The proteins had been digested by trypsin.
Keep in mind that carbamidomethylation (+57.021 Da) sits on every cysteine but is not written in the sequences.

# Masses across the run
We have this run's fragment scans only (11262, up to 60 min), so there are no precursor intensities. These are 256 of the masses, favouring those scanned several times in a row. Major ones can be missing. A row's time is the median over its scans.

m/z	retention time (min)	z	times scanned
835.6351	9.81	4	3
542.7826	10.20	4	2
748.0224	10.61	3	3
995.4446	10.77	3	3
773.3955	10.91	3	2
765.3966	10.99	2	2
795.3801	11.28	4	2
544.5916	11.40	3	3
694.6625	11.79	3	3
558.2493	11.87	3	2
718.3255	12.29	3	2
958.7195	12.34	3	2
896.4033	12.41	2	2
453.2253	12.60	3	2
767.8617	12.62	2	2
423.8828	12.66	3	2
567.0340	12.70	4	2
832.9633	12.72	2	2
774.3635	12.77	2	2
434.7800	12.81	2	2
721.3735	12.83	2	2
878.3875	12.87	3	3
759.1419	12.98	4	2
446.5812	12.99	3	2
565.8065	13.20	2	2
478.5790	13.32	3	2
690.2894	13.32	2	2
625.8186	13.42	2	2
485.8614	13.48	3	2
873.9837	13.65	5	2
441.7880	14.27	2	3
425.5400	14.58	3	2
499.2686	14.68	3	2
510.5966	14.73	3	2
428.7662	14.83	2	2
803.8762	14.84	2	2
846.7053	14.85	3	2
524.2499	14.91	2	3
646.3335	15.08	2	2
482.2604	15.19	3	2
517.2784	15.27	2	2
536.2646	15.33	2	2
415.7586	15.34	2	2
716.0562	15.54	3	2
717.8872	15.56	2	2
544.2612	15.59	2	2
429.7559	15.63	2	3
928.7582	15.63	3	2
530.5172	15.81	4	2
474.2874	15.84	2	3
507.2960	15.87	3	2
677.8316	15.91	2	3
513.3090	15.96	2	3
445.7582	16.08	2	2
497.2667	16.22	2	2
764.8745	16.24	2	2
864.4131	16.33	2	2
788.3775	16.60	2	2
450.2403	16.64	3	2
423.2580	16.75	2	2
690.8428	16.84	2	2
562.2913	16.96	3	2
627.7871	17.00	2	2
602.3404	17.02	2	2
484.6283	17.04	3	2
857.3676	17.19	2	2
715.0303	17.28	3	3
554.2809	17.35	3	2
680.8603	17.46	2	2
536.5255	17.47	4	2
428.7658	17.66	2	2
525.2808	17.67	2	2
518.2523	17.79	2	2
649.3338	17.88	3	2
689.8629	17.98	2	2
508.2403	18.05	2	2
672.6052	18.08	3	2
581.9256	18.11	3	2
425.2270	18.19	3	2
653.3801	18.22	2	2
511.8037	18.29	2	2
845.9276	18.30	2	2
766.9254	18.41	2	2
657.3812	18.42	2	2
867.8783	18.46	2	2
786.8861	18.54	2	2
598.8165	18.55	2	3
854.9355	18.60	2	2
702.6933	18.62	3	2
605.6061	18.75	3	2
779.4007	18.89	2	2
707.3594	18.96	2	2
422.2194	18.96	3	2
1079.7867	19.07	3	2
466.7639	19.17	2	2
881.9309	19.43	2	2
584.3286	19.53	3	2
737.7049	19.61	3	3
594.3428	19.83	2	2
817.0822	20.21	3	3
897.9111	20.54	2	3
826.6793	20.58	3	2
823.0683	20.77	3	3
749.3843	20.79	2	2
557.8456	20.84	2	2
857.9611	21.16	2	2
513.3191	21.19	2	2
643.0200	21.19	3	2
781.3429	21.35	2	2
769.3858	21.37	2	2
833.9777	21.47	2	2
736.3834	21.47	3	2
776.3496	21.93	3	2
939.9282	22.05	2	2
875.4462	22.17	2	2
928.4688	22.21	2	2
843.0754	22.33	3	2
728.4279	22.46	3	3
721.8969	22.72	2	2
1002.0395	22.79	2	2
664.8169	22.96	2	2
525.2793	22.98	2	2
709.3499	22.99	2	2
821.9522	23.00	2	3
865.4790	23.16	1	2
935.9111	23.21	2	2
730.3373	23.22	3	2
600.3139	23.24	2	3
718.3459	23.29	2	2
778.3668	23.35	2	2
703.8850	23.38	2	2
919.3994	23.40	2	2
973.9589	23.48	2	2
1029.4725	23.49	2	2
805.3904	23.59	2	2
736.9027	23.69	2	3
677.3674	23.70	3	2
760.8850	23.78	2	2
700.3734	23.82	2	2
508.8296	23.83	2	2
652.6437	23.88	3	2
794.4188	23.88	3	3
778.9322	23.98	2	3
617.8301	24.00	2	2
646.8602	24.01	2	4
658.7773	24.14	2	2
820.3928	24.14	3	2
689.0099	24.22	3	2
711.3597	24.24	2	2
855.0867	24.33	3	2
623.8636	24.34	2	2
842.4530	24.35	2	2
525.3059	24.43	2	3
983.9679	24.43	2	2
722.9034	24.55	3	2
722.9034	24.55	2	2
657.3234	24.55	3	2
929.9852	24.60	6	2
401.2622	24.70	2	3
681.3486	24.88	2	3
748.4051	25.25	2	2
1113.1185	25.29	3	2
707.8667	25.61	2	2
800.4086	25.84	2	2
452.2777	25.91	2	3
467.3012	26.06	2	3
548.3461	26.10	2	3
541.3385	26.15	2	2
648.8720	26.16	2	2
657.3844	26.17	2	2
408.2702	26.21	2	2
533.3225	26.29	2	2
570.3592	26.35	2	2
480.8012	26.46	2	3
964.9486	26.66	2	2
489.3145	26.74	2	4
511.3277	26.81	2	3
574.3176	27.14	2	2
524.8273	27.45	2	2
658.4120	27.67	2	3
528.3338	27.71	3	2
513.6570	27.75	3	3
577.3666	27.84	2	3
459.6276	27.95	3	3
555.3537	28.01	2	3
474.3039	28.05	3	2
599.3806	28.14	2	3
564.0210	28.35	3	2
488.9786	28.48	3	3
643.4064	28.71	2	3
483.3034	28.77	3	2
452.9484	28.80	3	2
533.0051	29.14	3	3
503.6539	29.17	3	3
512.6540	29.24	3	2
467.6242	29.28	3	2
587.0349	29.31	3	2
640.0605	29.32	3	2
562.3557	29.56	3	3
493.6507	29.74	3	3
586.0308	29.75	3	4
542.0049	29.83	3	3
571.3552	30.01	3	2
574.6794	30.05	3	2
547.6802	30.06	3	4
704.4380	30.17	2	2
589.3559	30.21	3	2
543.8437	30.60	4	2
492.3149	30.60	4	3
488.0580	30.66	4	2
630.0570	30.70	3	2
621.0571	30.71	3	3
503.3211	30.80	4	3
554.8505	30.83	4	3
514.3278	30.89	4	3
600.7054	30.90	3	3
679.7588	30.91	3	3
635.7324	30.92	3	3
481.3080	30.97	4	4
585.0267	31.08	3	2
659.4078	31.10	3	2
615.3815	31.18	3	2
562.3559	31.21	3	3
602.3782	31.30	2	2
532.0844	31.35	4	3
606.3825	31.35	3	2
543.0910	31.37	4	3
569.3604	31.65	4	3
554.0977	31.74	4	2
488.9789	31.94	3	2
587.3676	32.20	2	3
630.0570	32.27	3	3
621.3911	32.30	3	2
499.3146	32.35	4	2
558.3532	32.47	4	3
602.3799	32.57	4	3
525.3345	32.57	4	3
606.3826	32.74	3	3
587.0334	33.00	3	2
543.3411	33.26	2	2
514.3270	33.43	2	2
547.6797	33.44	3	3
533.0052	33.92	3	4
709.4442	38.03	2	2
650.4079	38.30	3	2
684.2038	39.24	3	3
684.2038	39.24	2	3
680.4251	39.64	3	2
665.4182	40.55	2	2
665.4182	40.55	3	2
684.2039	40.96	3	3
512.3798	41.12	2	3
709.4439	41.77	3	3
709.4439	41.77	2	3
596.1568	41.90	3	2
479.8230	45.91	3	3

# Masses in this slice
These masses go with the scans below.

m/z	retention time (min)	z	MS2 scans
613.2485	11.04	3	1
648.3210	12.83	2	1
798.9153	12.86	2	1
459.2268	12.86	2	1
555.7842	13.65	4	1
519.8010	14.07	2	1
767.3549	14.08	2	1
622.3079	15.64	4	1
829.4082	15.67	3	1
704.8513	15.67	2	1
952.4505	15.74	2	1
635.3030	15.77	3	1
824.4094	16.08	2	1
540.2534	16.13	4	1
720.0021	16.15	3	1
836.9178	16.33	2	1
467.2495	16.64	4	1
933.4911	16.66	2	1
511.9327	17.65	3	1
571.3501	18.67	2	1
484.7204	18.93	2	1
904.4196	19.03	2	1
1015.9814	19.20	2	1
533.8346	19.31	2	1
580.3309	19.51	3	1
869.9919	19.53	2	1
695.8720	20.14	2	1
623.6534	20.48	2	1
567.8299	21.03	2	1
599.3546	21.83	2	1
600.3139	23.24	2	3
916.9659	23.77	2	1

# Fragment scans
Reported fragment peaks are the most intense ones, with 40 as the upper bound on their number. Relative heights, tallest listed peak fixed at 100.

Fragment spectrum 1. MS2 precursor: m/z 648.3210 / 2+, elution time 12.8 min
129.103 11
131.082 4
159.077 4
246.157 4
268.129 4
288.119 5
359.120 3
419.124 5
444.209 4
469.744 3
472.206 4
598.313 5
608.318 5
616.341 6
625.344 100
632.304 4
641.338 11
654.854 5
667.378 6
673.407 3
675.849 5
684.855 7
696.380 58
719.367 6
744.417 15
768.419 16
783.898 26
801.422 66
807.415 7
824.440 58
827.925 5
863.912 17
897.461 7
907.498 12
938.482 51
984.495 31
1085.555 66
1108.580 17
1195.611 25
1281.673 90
Fragment assignments:
625.34  y6
824.44  y8
696.38  y7
807.42  y8-NH3
608.32  y6-NH3
444.21  a5
472.21  b5
359.12  b4
Match: GADDLQAPAGPQR - 90%

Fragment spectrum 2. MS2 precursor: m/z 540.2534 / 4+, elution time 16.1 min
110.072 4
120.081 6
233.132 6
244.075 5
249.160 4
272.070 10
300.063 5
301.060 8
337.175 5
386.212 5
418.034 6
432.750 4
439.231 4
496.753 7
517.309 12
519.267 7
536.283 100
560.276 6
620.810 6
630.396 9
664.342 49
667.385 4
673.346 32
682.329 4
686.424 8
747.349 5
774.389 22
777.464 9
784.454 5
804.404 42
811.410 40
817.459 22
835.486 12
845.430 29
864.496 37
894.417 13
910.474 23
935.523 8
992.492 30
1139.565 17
Fragment assignments:
536.28  y4
673.35  y5
992.49  y8
845.43  y7
774.39  y6
1139.57  y9
272.07  b2-H2O
496.75  y8²⁺
620.81  y10²⁺
120.08  imm F
337.18  y5²⁺
110.07  imm H
439.23  y3
Match: ECLEEEKTFFATHPTYR - 99%

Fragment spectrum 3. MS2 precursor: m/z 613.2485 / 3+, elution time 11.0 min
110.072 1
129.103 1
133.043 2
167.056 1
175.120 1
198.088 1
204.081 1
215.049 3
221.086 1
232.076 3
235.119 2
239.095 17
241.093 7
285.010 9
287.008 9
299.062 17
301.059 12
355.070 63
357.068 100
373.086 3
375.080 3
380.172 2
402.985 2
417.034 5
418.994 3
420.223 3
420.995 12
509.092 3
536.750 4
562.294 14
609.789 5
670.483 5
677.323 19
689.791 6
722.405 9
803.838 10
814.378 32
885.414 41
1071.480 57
Fragment assignments:
1071.48  y11
885.41  y9
814.38  y8
677.32  y7
562.29  y6
803.84  y17²⁺
689.79  y13²⁺
609.79  y12²⁺
232.08  b2
420.22  y4
133.04  imm C(cam)
175.12  y1
204.08  a2
110.07  imm H
Match: ACGGGGCFGEAHDAASSAR - 99%

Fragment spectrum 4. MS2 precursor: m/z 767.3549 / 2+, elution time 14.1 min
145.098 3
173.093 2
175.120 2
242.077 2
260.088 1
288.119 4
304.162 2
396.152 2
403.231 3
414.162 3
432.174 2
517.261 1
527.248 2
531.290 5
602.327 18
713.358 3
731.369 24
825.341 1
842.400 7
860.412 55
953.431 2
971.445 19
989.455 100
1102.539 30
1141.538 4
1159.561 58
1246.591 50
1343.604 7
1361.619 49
Fragment assignments:
989.46  y8
1159.56  y10
860.41  y7
1246.59  y11
1361.62  y12
1102.54  y9
731.37  y6
971.45  y8-H2O
602.33  y5
1343.60  y12-H2O
842.40  y7-H2O
531.29  y4
288.12  b3
403.23  y3
414.16  b5-H2O
145.10  a2
713.36  y6-H2O
527.25  b6-H2O
173.09  b2
304.16  y2
432.17  b5
175.12  y1
242.08  int. DSG-H2O
260.09  int. DSG
Match: TADSGLEEEAQVER - 99%

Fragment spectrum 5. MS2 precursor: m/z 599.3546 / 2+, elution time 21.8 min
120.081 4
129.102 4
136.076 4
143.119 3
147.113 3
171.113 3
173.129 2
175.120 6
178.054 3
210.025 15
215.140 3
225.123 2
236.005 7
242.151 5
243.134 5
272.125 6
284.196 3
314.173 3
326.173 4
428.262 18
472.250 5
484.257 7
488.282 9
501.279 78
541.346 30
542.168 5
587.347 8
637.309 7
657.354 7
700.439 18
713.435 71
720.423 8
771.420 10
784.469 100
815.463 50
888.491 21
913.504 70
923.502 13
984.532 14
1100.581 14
Fragment assignments:
784.47  y7
501.28  y4
713.44  y6
913.50  y8
484.26  y4-NH3
175.12  y1
243.13  int. LE
314.17  int. LEA
143.12  a2
171.11  b2
215.14  int. LE-CO
284.20  b3
225.12  int. LE-H2O
Match: GLLEALVPQTR with an M+1 precursor - 99%

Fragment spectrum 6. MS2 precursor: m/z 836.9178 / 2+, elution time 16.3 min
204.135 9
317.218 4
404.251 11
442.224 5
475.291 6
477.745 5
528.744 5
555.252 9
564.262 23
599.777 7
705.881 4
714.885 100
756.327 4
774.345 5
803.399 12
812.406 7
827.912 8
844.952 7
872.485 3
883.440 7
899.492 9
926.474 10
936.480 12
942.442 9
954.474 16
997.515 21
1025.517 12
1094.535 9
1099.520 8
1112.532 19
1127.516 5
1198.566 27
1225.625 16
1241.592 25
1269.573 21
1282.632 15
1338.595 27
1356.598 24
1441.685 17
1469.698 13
Fragment assignments:
714.89  y14²⁺
1198.57  b11
1338.60  b13-H2O
1241.59  a12
1356.60  b13
564.26  b10²⁺
1269.57  b12
1469.70  b14
404.25  y4
942.44  b8
204.14  y2
555.25  b10-H2O²⁺
899.49  y10
827.91  precursor-H2O²⁺
1099.52  a10
599.78  b11²⁺
475.29  y5
774.35  b6
1127.52  b10
528.74  b9²⁺
317.22  y3
705.88  y14-H2O²⁺
756.33  b6-H2O
Match: EDPFREPANAAASLGK - 99%

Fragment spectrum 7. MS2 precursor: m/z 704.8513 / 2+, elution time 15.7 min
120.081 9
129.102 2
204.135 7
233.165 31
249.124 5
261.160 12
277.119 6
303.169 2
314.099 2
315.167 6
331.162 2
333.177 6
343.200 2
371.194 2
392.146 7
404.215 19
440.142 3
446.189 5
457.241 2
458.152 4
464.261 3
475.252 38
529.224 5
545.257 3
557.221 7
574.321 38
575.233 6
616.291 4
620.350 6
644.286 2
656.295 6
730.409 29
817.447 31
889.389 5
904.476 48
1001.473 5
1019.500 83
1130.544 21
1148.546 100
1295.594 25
Fragment assignments:
1148.55  y12
1019.50  y11
904.48  y10
475.25  y5
574.32  y6
233.17  a2
817.45  y9
730.41  y8
1130.54  y12-H2O
404.22  y4
261.16  b2
120.08  imm F
392.15  int. FED
204.14  y2
315.17  y3-H2O
277.12  int. FE
333.18  y3
249.12  int. FE-CO
371.19  int. VAAE
343.20  int. SGVV
129.10  y1-H2O
457.24  y5-H2O
331.16  int. SSGV
Match: IFEDSSGVVAAEGK - 99%

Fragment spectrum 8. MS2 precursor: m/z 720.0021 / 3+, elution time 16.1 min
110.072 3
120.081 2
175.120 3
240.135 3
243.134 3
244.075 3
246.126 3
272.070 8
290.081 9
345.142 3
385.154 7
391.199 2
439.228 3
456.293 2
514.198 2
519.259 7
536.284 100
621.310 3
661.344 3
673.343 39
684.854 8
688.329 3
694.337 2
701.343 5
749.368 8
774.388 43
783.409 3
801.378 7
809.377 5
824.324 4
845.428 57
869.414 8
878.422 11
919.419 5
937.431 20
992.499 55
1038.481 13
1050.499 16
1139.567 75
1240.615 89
The same neutral mass as scan 2, in a different charge state and at about the same time. Recurring here: scan 2's y3, y4, y5, y6, y7, y8 and y9.
Fragment assignments:
536.28  y4
1240.62  y10
1139.57  y9
845.43  y7
992.50  y8
774.39  y6
673.34  y5
878.42  y14²⁺
290.08  b2
684.85  y11²⁺
869.41  y14-H2O²⁺
272.07  b2-H2O
385.15  b3-H2O
519.26  y4-NH3
243.13  int. LE
439.23  y3
175.12  y1
110.07  imm H
120.08  imm F
514.20  b4-H2O
Match: ECLEEEKTFFATHPTYR - 99%

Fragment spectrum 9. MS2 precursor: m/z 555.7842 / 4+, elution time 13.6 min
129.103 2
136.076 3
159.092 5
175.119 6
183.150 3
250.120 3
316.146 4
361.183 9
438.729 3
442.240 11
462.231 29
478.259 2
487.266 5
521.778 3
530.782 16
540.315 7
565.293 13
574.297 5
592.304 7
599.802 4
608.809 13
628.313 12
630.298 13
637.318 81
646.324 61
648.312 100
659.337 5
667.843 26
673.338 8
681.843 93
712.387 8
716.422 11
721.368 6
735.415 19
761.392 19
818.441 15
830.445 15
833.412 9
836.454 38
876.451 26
Fragment assignments:
648.31  y5
681.84  b14²⁺
637.32  b13-H2O²⁺
646.32  b13²⁺
462.23  y4
735.42  b7
761.39  y6
530.78  b10²⁺
608.81  b12-H2O²⁺
565.29  b11-H2O²⁺
630.30  y5-H2O
442.24  b4
361.18  y3
175.12  y1
721.37  b15-H2O²⁺
487.27  b9²⁺
159.09  imm W
574.30  b11²⁺
316.15  y5-NH3²⁺
521.78  b10-H2O²⁺
478.26  b9-H2O²⁺
Match: RSPTPPVTHSSSGAPIWTGER - 99%

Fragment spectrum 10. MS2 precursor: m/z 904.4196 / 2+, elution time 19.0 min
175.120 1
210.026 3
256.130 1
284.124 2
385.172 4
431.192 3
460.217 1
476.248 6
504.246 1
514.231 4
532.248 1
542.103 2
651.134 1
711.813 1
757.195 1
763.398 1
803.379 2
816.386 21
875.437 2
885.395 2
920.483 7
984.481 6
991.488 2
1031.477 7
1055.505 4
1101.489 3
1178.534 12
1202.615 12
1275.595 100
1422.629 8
Fragment assignments:
1275.60  y11
816.39  y7
1178.53  y10
1031.48  y9
476.25  y4
385.17  b4
514.23  b5-H2O
431.19  int. PGEF
284.12  int. PGE
504.25  a5
460.22  int. PFQS
532.25  b5
175.12  y1
256.13  b3
Match: TPGEFPFQSPQDVSDR with an M+1 precursor - 99%

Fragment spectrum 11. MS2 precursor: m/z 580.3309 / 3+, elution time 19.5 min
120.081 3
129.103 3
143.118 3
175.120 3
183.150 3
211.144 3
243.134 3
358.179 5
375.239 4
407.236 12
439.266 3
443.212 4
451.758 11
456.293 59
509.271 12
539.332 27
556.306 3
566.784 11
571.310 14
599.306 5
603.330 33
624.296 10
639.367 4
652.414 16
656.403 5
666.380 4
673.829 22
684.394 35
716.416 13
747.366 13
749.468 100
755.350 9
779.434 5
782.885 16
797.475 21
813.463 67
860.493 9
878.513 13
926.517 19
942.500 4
Fragment assignments:
749.47  y7-CH4SO
813.46  y7
456.29  y4
684.39  b6
603.33  y5
539.33  y5-CH4SO
797.48  b7
926.52  b8
652.41  y6-CH4SO
571.31  b5
716.42  y6
878.51  y8-CH4SO
407.24  y7²⁺
656.40  a6
358.18  int. PLM(+15.99)
443.21  int. EAEL
942.50  y8
375.24  y7-CH4SO²⁺
666.38  b6-H2O
175.12  y1
183.15  int. PL-CO
439.27  y4-NH3
211.14  int. PL
243.13  int. EL
Match: LKEAELLEPLM(+15.99)PAIR - 99%

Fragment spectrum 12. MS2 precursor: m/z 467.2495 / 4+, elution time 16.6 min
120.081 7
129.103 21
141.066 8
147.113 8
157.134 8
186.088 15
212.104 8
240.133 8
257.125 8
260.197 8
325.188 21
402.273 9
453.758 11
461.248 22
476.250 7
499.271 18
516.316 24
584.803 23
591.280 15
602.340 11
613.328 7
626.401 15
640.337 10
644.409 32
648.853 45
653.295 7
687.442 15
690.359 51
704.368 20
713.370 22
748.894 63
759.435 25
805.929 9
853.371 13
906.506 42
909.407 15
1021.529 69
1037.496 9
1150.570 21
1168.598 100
Fragment assignments:
1168.60  y10
1021.53  y9
748.89  y13²⁺
648.85  y11²⁺
906.51  y8
644.41  y6
759.44  y7
516.32  y5
584.80  y10²⁺
713.37  y12²⁺
129.10  y1-H2O
704.37  y12-H2O²⁺
186.09  b2
453.76  y8²⁺
640.34  y11-NH3²⁺
402.27  y4
147.11  y1
260.20  y2
257.13  b3
476.25  int. AEKF
120.08  imm F
Match: ANALAEKFDFDKNAALK - 99%

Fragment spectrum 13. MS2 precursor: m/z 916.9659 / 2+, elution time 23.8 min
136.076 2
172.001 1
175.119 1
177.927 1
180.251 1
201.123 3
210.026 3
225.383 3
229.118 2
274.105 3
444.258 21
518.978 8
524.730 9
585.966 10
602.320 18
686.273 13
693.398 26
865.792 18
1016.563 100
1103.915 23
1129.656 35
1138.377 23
Fragment assignments:
1016.56  y10
1129.66  y11
444.26  y4
602.32  y6
686.27  b7-H2O
201.12  a2
274.11  int. GSE
229.12  b2
175.12  y1
Match: DLDSGSELTSLLSAPTAR - 90%

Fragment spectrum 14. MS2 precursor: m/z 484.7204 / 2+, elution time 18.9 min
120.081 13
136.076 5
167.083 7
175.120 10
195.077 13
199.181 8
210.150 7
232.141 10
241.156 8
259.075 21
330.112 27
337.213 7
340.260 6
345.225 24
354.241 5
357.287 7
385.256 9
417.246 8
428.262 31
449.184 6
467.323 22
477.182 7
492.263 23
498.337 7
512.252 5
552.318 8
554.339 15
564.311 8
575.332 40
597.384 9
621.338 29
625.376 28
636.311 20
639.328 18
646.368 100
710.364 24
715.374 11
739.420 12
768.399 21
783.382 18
Fragment assignments:
646.37  y6-CH4SO
575.33  y5-CH4SO
428.26  y4-CH4SO
330.11  b3
710.36  y6
345.23  y3
492.26  y4
259.08  b2
639.33  y5
120.08  imm F
195.08  b2-CH4SO
232.14  y2
175.12  y1
477.18  b4
449.18  a4
Match: (-17.03)-QM(+15.99)AFM(+15.99)LGR - 99%
Probably mixed in: EAFGFIER (2+, m/z 484.75): y3 417.25, y4 564.31, y5 621.34, y6 768.40

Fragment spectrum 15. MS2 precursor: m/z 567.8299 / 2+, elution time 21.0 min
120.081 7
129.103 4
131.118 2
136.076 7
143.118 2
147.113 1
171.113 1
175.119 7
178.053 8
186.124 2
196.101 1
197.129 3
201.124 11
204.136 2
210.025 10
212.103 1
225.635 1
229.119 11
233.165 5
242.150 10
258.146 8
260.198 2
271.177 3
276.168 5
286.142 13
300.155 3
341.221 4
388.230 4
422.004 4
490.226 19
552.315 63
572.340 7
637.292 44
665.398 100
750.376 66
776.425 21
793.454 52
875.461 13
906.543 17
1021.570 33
Fragment assignments:
665.40  y5
552.32  y4
793.45  y6
1021.57  y8
776.43  y6-NH3
906.54  y7
201.12  a2
229.12  b2
242.15  int. LQ
175.12  y1
136.08  imm Y
388.23  y6-H2O²⁺
271.18  y2-NH3
Match: LDLQITYLR - 99%

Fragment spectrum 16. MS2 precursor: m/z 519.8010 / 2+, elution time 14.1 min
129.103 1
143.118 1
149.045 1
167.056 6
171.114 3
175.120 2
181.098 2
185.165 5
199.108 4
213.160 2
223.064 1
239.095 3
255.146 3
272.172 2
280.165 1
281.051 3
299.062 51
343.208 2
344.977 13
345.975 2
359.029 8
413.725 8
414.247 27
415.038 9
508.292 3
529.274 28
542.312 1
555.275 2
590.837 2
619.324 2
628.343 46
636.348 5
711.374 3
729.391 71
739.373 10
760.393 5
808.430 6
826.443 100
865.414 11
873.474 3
Fragment assignments:
826.44  y8
729.39  y7
628.34  y6
529.27  y5
414.25  y4
413.73  y8²⁺
808.43  y8-H2O
185.17  a2
199.11  int. PT
171.11  int. PT-CO
711.37  y7-H2O
255.15  y2-NH3
343.21  y3
175.12  y1
181.10  int. PT-H2O
213.16  b2
272.17  y2
555.28  int. PTVDAA
Match: IVPTVDAAPR - 99%

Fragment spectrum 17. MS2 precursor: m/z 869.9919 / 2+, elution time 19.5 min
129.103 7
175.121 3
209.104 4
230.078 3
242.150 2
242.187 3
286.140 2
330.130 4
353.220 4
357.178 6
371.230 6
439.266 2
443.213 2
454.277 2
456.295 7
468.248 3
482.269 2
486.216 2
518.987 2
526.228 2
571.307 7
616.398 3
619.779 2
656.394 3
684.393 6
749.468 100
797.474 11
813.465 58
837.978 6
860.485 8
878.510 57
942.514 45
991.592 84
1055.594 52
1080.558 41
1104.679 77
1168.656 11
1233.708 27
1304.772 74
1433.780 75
Same neutral mass as scan 11, in a different charge state and at about the same time. Recurring here: that scan's b5, b6, b7, y1, y4, y7 and y8.
Fragment assignments:
749.47  y7-CH4SO
991.59  y9-CH4SO
1104.68  y10-CH4SO
1433.78  b13-H2O
813.47  y7
878.51  y8-CH4SO
1055.59  y9
942.51  y8
797.47  b7
456.30  y4
571.31  b5
371.23  b3
684.39  b6
353.22  b3-H2O
330.13  int. EAE
175.12  y1
242.19  b2
443.21  int. EAEL
439.27  y4-NH3
Match: LKEAELLEPLM(+15.99)PAIR - 98%

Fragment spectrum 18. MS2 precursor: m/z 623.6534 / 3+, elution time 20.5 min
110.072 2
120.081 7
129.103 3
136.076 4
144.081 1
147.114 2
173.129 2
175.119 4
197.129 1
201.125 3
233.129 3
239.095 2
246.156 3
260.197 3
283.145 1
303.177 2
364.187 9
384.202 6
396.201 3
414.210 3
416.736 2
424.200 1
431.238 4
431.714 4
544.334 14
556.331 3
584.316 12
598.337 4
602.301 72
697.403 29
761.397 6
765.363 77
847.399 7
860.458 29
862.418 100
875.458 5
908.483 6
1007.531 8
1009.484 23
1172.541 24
Fragment assignments:
862.42  y7
765.36  y6
602.30  y5
860.46  b7
697.40  b6
1172.54  y9
1009.48  y8
584.32  b5
1007.53  b8
120.08  imm F
384.20  int. FVH
761.40  y12²⁺
431.24  y3
136.08  imm Y
175.12  y1
431.71  y7²⁺
414.21  y3-NH3
201.13  b2
303.18  y2
173.13  a2
110.07  imm H
Match: VTFVHLYFPYGNQQR - 99%

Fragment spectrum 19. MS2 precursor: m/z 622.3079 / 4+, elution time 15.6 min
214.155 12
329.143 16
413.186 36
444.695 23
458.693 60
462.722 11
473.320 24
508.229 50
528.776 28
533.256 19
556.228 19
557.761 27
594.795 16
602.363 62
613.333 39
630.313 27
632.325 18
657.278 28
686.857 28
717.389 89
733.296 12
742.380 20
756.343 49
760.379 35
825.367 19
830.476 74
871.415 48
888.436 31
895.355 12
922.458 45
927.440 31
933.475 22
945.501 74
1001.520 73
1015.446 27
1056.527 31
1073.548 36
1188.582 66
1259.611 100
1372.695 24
Fragment assignments:
1259.61  y11
717.39  y6
945.50  y8
830.48  y7
1188.58  y10
602.36  y5
458.69  b7²⁺
508.23  b8²⁺
756.34  b6
1073.55  y9
1056.53  y9-NH3
657.28  b5
528.78  y9-NH3²⁺
686.86  y12²⁺
557.76  b9²⁺
630.31  y11²⁺
1015.45  b8
1372.70  y12
473.32  y4
556.23  b4
329.14  b5²⁺
594.80  y10²⁺
Match: M(+15.99)RHDTVCVVLADQDLDEGKIR - 99%

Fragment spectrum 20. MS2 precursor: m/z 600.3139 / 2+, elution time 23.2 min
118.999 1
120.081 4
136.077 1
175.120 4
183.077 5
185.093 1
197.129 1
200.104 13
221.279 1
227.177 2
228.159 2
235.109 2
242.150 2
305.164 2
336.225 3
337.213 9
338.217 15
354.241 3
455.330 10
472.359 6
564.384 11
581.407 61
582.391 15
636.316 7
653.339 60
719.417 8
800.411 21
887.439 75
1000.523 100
Fragment assignments:
1000.52  y8
887.44  y7
653.34  y5
800.41  y6
200.10  b2
636.32  y5-NH3
183.08  b2-NH3
120.08  imm F
175.12  y1
235.11  int. SF
242.15  int. QL
305.16  y2-NH3
185.09  int. PS
Match: AQLSFPSFFR - 99%

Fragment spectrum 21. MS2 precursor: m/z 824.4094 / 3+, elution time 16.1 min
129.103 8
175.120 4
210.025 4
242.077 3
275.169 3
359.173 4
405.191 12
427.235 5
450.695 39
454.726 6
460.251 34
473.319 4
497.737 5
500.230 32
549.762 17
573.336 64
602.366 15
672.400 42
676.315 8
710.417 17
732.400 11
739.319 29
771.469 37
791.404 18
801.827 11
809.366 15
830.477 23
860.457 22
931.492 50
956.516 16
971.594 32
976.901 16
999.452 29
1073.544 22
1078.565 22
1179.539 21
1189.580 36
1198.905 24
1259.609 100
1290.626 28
Fragment assignments:
1259.61  y11
450.70  b7²⁺
500.23  b8²⁺
999.45  b8
830.48  y7
1073.54  y9
549.76  b9²⁺
602.37  y5
175.12  y1
473.32  y4
359.17  int. VCV
Match: MRHDTVCVVLADQDLDEGKIR with an M+1 precursor - 90%

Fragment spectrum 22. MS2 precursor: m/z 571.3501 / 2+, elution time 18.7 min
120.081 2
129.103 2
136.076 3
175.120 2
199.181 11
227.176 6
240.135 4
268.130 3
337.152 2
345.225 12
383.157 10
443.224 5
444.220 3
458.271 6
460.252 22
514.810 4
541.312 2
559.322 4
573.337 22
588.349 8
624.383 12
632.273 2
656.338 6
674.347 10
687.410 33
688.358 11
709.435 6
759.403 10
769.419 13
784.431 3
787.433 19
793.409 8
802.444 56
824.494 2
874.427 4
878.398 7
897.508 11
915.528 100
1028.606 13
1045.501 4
Fragment assignments:
915.53  y8
802.44  y7
687.41  y6
1028.61  y9
199.18  a2
588.35  y5
227.18  b2
458.27  y8²⁺
514.81  y9²⁺
784.43  y7-H2O
129.10  y1-H2O
Match: LLLDVIRGDK - 99%

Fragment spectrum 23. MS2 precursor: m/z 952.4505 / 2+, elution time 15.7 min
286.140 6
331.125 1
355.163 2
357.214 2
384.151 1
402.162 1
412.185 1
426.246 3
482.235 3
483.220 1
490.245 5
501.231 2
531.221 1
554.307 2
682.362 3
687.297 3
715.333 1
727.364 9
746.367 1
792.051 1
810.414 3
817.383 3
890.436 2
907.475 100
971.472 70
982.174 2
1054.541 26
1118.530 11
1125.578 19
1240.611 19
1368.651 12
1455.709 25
Fragment assignments:
907.48  y9-CH4SO
971.47  y9
1054.54  y10-CH4SO
1455.71  y15-CH4SO
1240.61  y12-CH4SO
1125.58  y11-CH4SO
1118.53  y10
286.14  b3
490.25  y4
817.38  y7
426.25  y4-CH4SO
482.24  int. PGAQQ
682.36  y6-CH4SO
554.31  y5-CH4SO
715.33  b8
746.37  y6
331.13  int. SGAD
Match: VADVSGADAFPGAQQPAM(+15.99)R - 90%

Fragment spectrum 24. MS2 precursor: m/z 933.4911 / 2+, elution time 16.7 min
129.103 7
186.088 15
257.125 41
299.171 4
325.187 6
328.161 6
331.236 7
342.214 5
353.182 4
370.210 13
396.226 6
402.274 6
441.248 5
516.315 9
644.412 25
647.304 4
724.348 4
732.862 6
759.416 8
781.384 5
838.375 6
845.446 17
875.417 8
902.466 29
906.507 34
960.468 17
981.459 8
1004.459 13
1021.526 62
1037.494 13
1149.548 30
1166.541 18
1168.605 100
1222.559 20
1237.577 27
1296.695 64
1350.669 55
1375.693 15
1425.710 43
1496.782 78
The same neutral mass as scan 12, in a different charge state and at about the same time. The peaks in common include scan 12's b2, b3, y4, y5, y6, y8, y9 and y10.
Fragment assignments:
1168.61  y10
1496.78  y13
1296.70  y11
1021.53  y9
1350.67  b12
257.13  b3
906.51  y8
644.41  y6
960.47  b9
845.45  b8
186.09  b2
370.21  b4
516.32  y5
331.24  y3
129.10  y1-H2O
732.86  b13²⁺
402.27  y4
441.25  b5
342.21  a4
724.35  b13-NH3²⁺
299.17  int. NAL
353.18  b4-NH3
Match: ANALAEKFDFDKNAALK - 99%

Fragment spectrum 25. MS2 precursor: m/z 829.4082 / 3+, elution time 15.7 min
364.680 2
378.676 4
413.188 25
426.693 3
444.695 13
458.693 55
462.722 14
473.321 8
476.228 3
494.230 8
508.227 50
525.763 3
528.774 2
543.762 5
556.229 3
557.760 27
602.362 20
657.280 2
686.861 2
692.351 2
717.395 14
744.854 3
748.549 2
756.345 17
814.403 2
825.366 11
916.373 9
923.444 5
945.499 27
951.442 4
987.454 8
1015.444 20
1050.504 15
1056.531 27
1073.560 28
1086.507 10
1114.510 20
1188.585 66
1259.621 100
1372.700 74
Same neutral mass as scan 19, at another charge and at about the same time. The peaks in common include that scan's y5, y6, y8, y9, y10, y11, y12 and y12²⁺.
Fragment assignments:
1259.62  y11
1372.70  y12
1188.59  y10
458.69  b7²⁺
508.23  b8²⁺
1073.56  y9
557.76  b9²⁺
945.50  y8
1056.53  y9-NH3
1114.51  b9
602.36  y5
1015.44  b8
756.35  b6
717.40  y6
916.37  b7
987.45  a8
473.32  y4
951.44  b8-CH4SO
378.68  b6²⁺
556.23  b4
528.77  y9-NH3²⁺
692.35  b6-CH4SO
657.28  b5
686.86  y12²⁺
Match: M(+15.99)RHDTVCVVLADQDLDEGKIR - 98%

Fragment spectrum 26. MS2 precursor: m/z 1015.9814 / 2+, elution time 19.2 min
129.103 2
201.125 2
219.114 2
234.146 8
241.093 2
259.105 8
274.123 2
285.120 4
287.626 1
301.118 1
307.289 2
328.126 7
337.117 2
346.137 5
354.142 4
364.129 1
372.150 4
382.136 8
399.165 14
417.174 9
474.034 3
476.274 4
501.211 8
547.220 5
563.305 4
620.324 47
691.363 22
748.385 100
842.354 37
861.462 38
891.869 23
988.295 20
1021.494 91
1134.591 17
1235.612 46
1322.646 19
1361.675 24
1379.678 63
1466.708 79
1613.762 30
Fragment assignments:
748.39  y8
1021.49  y10
1466.71  y15
1379.68  y14
620.32  y6
1235.61  y12
861.46  y9
1613.76  y16
1361.68  y14-H2O
691.36  y7
1322.65  y13
1134.59  y11
399.17  b5-H2O
417.17  b5
259.11  b3
234.15  y2
328.13  b4-H2O
547.22  b6-NH3
346.14  b4
563.31  y5
476.27  y4
241.09  b3-H2O
274.12  int. LC
129.10  y1-H2O
219.11  int. AF
201.13  int. SL
Match: SGNSAFSGSTLCLGAGSLESK with an M+1 precursor - 99%

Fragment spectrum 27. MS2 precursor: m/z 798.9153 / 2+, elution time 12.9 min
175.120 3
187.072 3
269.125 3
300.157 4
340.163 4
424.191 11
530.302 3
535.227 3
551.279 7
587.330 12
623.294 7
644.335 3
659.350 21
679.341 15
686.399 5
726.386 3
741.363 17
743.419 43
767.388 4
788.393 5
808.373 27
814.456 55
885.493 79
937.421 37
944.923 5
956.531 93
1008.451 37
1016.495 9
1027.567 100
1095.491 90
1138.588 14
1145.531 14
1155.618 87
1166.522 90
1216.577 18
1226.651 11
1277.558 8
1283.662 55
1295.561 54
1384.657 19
Fragment assignments:
1027.57  y12
956.53  y11
1155.62  y13
885.49  y10
814.46  y9
743.42  y8
1138.59  y13-NH3
587.33  y6
1226.65  y14
424.19  b7-H2O
623.29  b9-H2O
686.40  y7
175.12  y1
726.39  y8-NH3
530.30  y5
Match: GAGGAGAQAAAAGVGAQGVR - 99%
Probably mixed in: DAIEASAEEQTSTSR (2+, m/z 797.86): b2 187.07, b3 300.16, y5 551.28, y6 679.34, y8 937.42, y10 1095.49

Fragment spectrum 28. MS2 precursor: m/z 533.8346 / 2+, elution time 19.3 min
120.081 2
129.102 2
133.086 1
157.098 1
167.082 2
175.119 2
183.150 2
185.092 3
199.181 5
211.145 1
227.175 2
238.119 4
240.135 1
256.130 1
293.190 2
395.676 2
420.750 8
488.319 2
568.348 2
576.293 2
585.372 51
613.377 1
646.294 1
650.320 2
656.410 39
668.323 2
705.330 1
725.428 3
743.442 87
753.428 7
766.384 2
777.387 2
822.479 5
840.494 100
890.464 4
Fragment assignments:
840.49  y8
743.44  y7
585.37  y5
656.41  y6
420.75  y8²⁺
199.18  a2
822.48  y8-H2O
238.12  int. PSA-H2O
725.43  y7-H2O
185.09  int. PS
568.35  y5-NH3
175.12  y1
293.19  y5²⁺
488.32  y4
167.08  int. PS-H2O
183.15  int. LP-CO
227.18  b2
157.10  int. PS-CO
211.15  int. LP
256.13  int. PSA
Match: LLPSAPSLLR - 99%

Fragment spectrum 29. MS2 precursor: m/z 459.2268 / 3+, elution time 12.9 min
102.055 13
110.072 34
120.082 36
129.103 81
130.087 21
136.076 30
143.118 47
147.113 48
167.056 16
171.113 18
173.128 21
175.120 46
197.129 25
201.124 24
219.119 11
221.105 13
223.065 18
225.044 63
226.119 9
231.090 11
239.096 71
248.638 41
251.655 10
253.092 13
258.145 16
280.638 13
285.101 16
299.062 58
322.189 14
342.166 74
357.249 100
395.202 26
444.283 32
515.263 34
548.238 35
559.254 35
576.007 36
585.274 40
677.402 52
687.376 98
Fragment assignments: -
Match: unidentified

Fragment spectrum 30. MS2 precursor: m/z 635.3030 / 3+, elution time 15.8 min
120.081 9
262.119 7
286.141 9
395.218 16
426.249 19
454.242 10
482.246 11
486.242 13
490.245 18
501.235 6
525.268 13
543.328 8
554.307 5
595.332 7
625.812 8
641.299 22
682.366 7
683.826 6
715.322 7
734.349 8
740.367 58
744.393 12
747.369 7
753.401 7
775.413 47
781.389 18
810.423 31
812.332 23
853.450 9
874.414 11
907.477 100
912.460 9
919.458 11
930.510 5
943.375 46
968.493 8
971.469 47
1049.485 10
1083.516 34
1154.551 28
Same neutral mass as scan 23, in a different charge state and at about the same time. The peaks in common include scan 23's b3, b8, y4 and y9.
Fragment assignments:
907.48  y9-CH4SO
971.47  y9
810.42  y8-CH4SO
426.25  y4-CH4SO
490.25  y4
486.24  y9²⁺
874.41  y8
454.24  y9-CH4SO²⁺
286.14  b3
120.08  imm F
682.37  y6-CH4SO
715.32  b8
753.40  y7-CH4SO
554.31  y5-CH4SO
Match: VADVSGADAFPGAQQPAM(+15.99)R - 90%

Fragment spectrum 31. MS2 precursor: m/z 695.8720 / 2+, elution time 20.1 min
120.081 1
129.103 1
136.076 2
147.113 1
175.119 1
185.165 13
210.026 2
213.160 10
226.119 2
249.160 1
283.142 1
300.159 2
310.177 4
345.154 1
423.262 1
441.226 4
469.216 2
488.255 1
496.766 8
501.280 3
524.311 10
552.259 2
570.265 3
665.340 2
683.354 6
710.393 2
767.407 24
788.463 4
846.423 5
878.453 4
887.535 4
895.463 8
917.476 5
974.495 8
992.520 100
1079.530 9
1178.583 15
Fragment assignments:
992.52  y8
767.41  y6
1178.58  y10
185.17  a2
213.16  b2
524.31  y4
895.46  y7
496.77  y8²⁺
683.35  int. PQGWTL
878.45  y7-NH3
310.18  y2
570.27  int. PQGWT
226.12  int. PQ
136.08  imm Y
710.39  y5
129.10  y1-H2O
283.14  int. PQG
147.11  y1
488.26  y8-NH3²⁺
345.15  int. GWT
423.26  y3
Match: VLADPQGWTLYK - 99%

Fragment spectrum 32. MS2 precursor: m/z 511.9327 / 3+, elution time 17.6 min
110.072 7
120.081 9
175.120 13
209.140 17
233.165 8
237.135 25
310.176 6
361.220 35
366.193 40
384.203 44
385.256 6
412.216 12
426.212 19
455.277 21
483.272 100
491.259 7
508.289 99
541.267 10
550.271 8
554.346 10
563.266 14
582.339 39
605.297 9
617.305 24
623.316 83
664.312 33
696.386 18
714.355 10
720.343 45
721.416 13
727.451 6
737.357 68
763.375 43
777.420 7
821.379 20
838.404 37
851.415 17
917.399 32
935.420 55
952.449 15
Fragment assignments:
483.27  b4
508.29  y4
623.32  y5
737.36  y6
935.42  y8-NH3
384.20  b3
366.19  b3-H2O
582.34  b5
838.40  y7
361.22  y3
237.14  b2
455.28  a4
821.38  y7-NH3
696.39  b6
209.14  a2
952.45  y8
175.12  y1
554.35  a5
120.08  imm F
491.26  y4-NH3
110.07  imm H
Match: HVFVVNTNDFSVR - 99%

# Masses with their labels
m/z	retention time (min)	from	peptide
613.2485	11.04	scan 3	ACGGGGCFGEAHDAASSAR
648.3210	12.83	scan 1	GADDLQAPAGPQR
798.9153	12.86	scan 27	GAGGAGAQAAAAGVGAQGVR
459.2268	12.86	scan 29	unknown
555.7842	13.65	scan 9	RSPTPPVTHSSSGAPIWTGER
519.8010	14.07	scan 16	IVPTVDAAPR
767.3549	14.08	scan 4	TADSGLEEEAQVER
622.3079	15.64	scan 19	M(+15.99)RHDTVCVVLADQDLDEGKIR
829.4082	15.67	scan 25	M(+15.99)RHDTVCVVLADQDLDEGKIR
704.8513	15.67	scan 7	IFEDSSGVVAAEGK
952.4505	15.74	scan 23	VADVSGADAFPGAQQPAM(+15.99)R
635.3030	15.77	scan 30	VADVSGADAFPGAQQPAM(+15.99)R
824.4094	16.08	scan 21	MRHDTVCVVLADQDLDEGKIR with an M+1 precursor
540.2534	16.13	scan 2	ECLEEEKTFFATHPTYR
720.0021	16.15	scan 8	ECLEEEKTFFATHPTYR
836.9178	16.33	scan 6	EDPFREPANAAASLGK
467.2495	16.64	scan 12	ANALAEKFDFDKNAALK
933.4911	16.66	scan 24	ANALAEKFDFDKNAALK
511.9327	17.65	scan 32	HVFVVNTNDFSVR
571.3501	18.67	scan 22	LLLDVIRGDK
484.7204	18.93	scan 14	(-17.03)-QM(+15.99)AFM(+15.99)LGR
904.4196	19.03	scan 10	TPGEFPFQSPQDVSDR with an M+1 precursor
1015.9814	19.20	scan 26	SGNSAFSGSTLCLGAGSLESK with an M+1 precursor
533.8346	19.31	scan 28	LLPSAPSLLR
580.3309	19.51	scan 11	LKEAELLEPLM(+15.99)PAIR
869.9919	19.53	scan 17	LKEAELLEPLM(+15.99)PAIR
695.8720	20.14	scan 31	VLADPQGWTLYK
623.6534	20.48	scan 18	VTFVHLYFPYGNQQR
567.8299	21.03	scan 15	LDLQITYLR
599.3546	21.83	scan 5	GLLEALVPQTR with an M+1 precursor
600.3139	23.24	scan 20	AQLSFPSFFR
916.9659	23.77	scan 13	DLDSGSELTSLLSAPTAR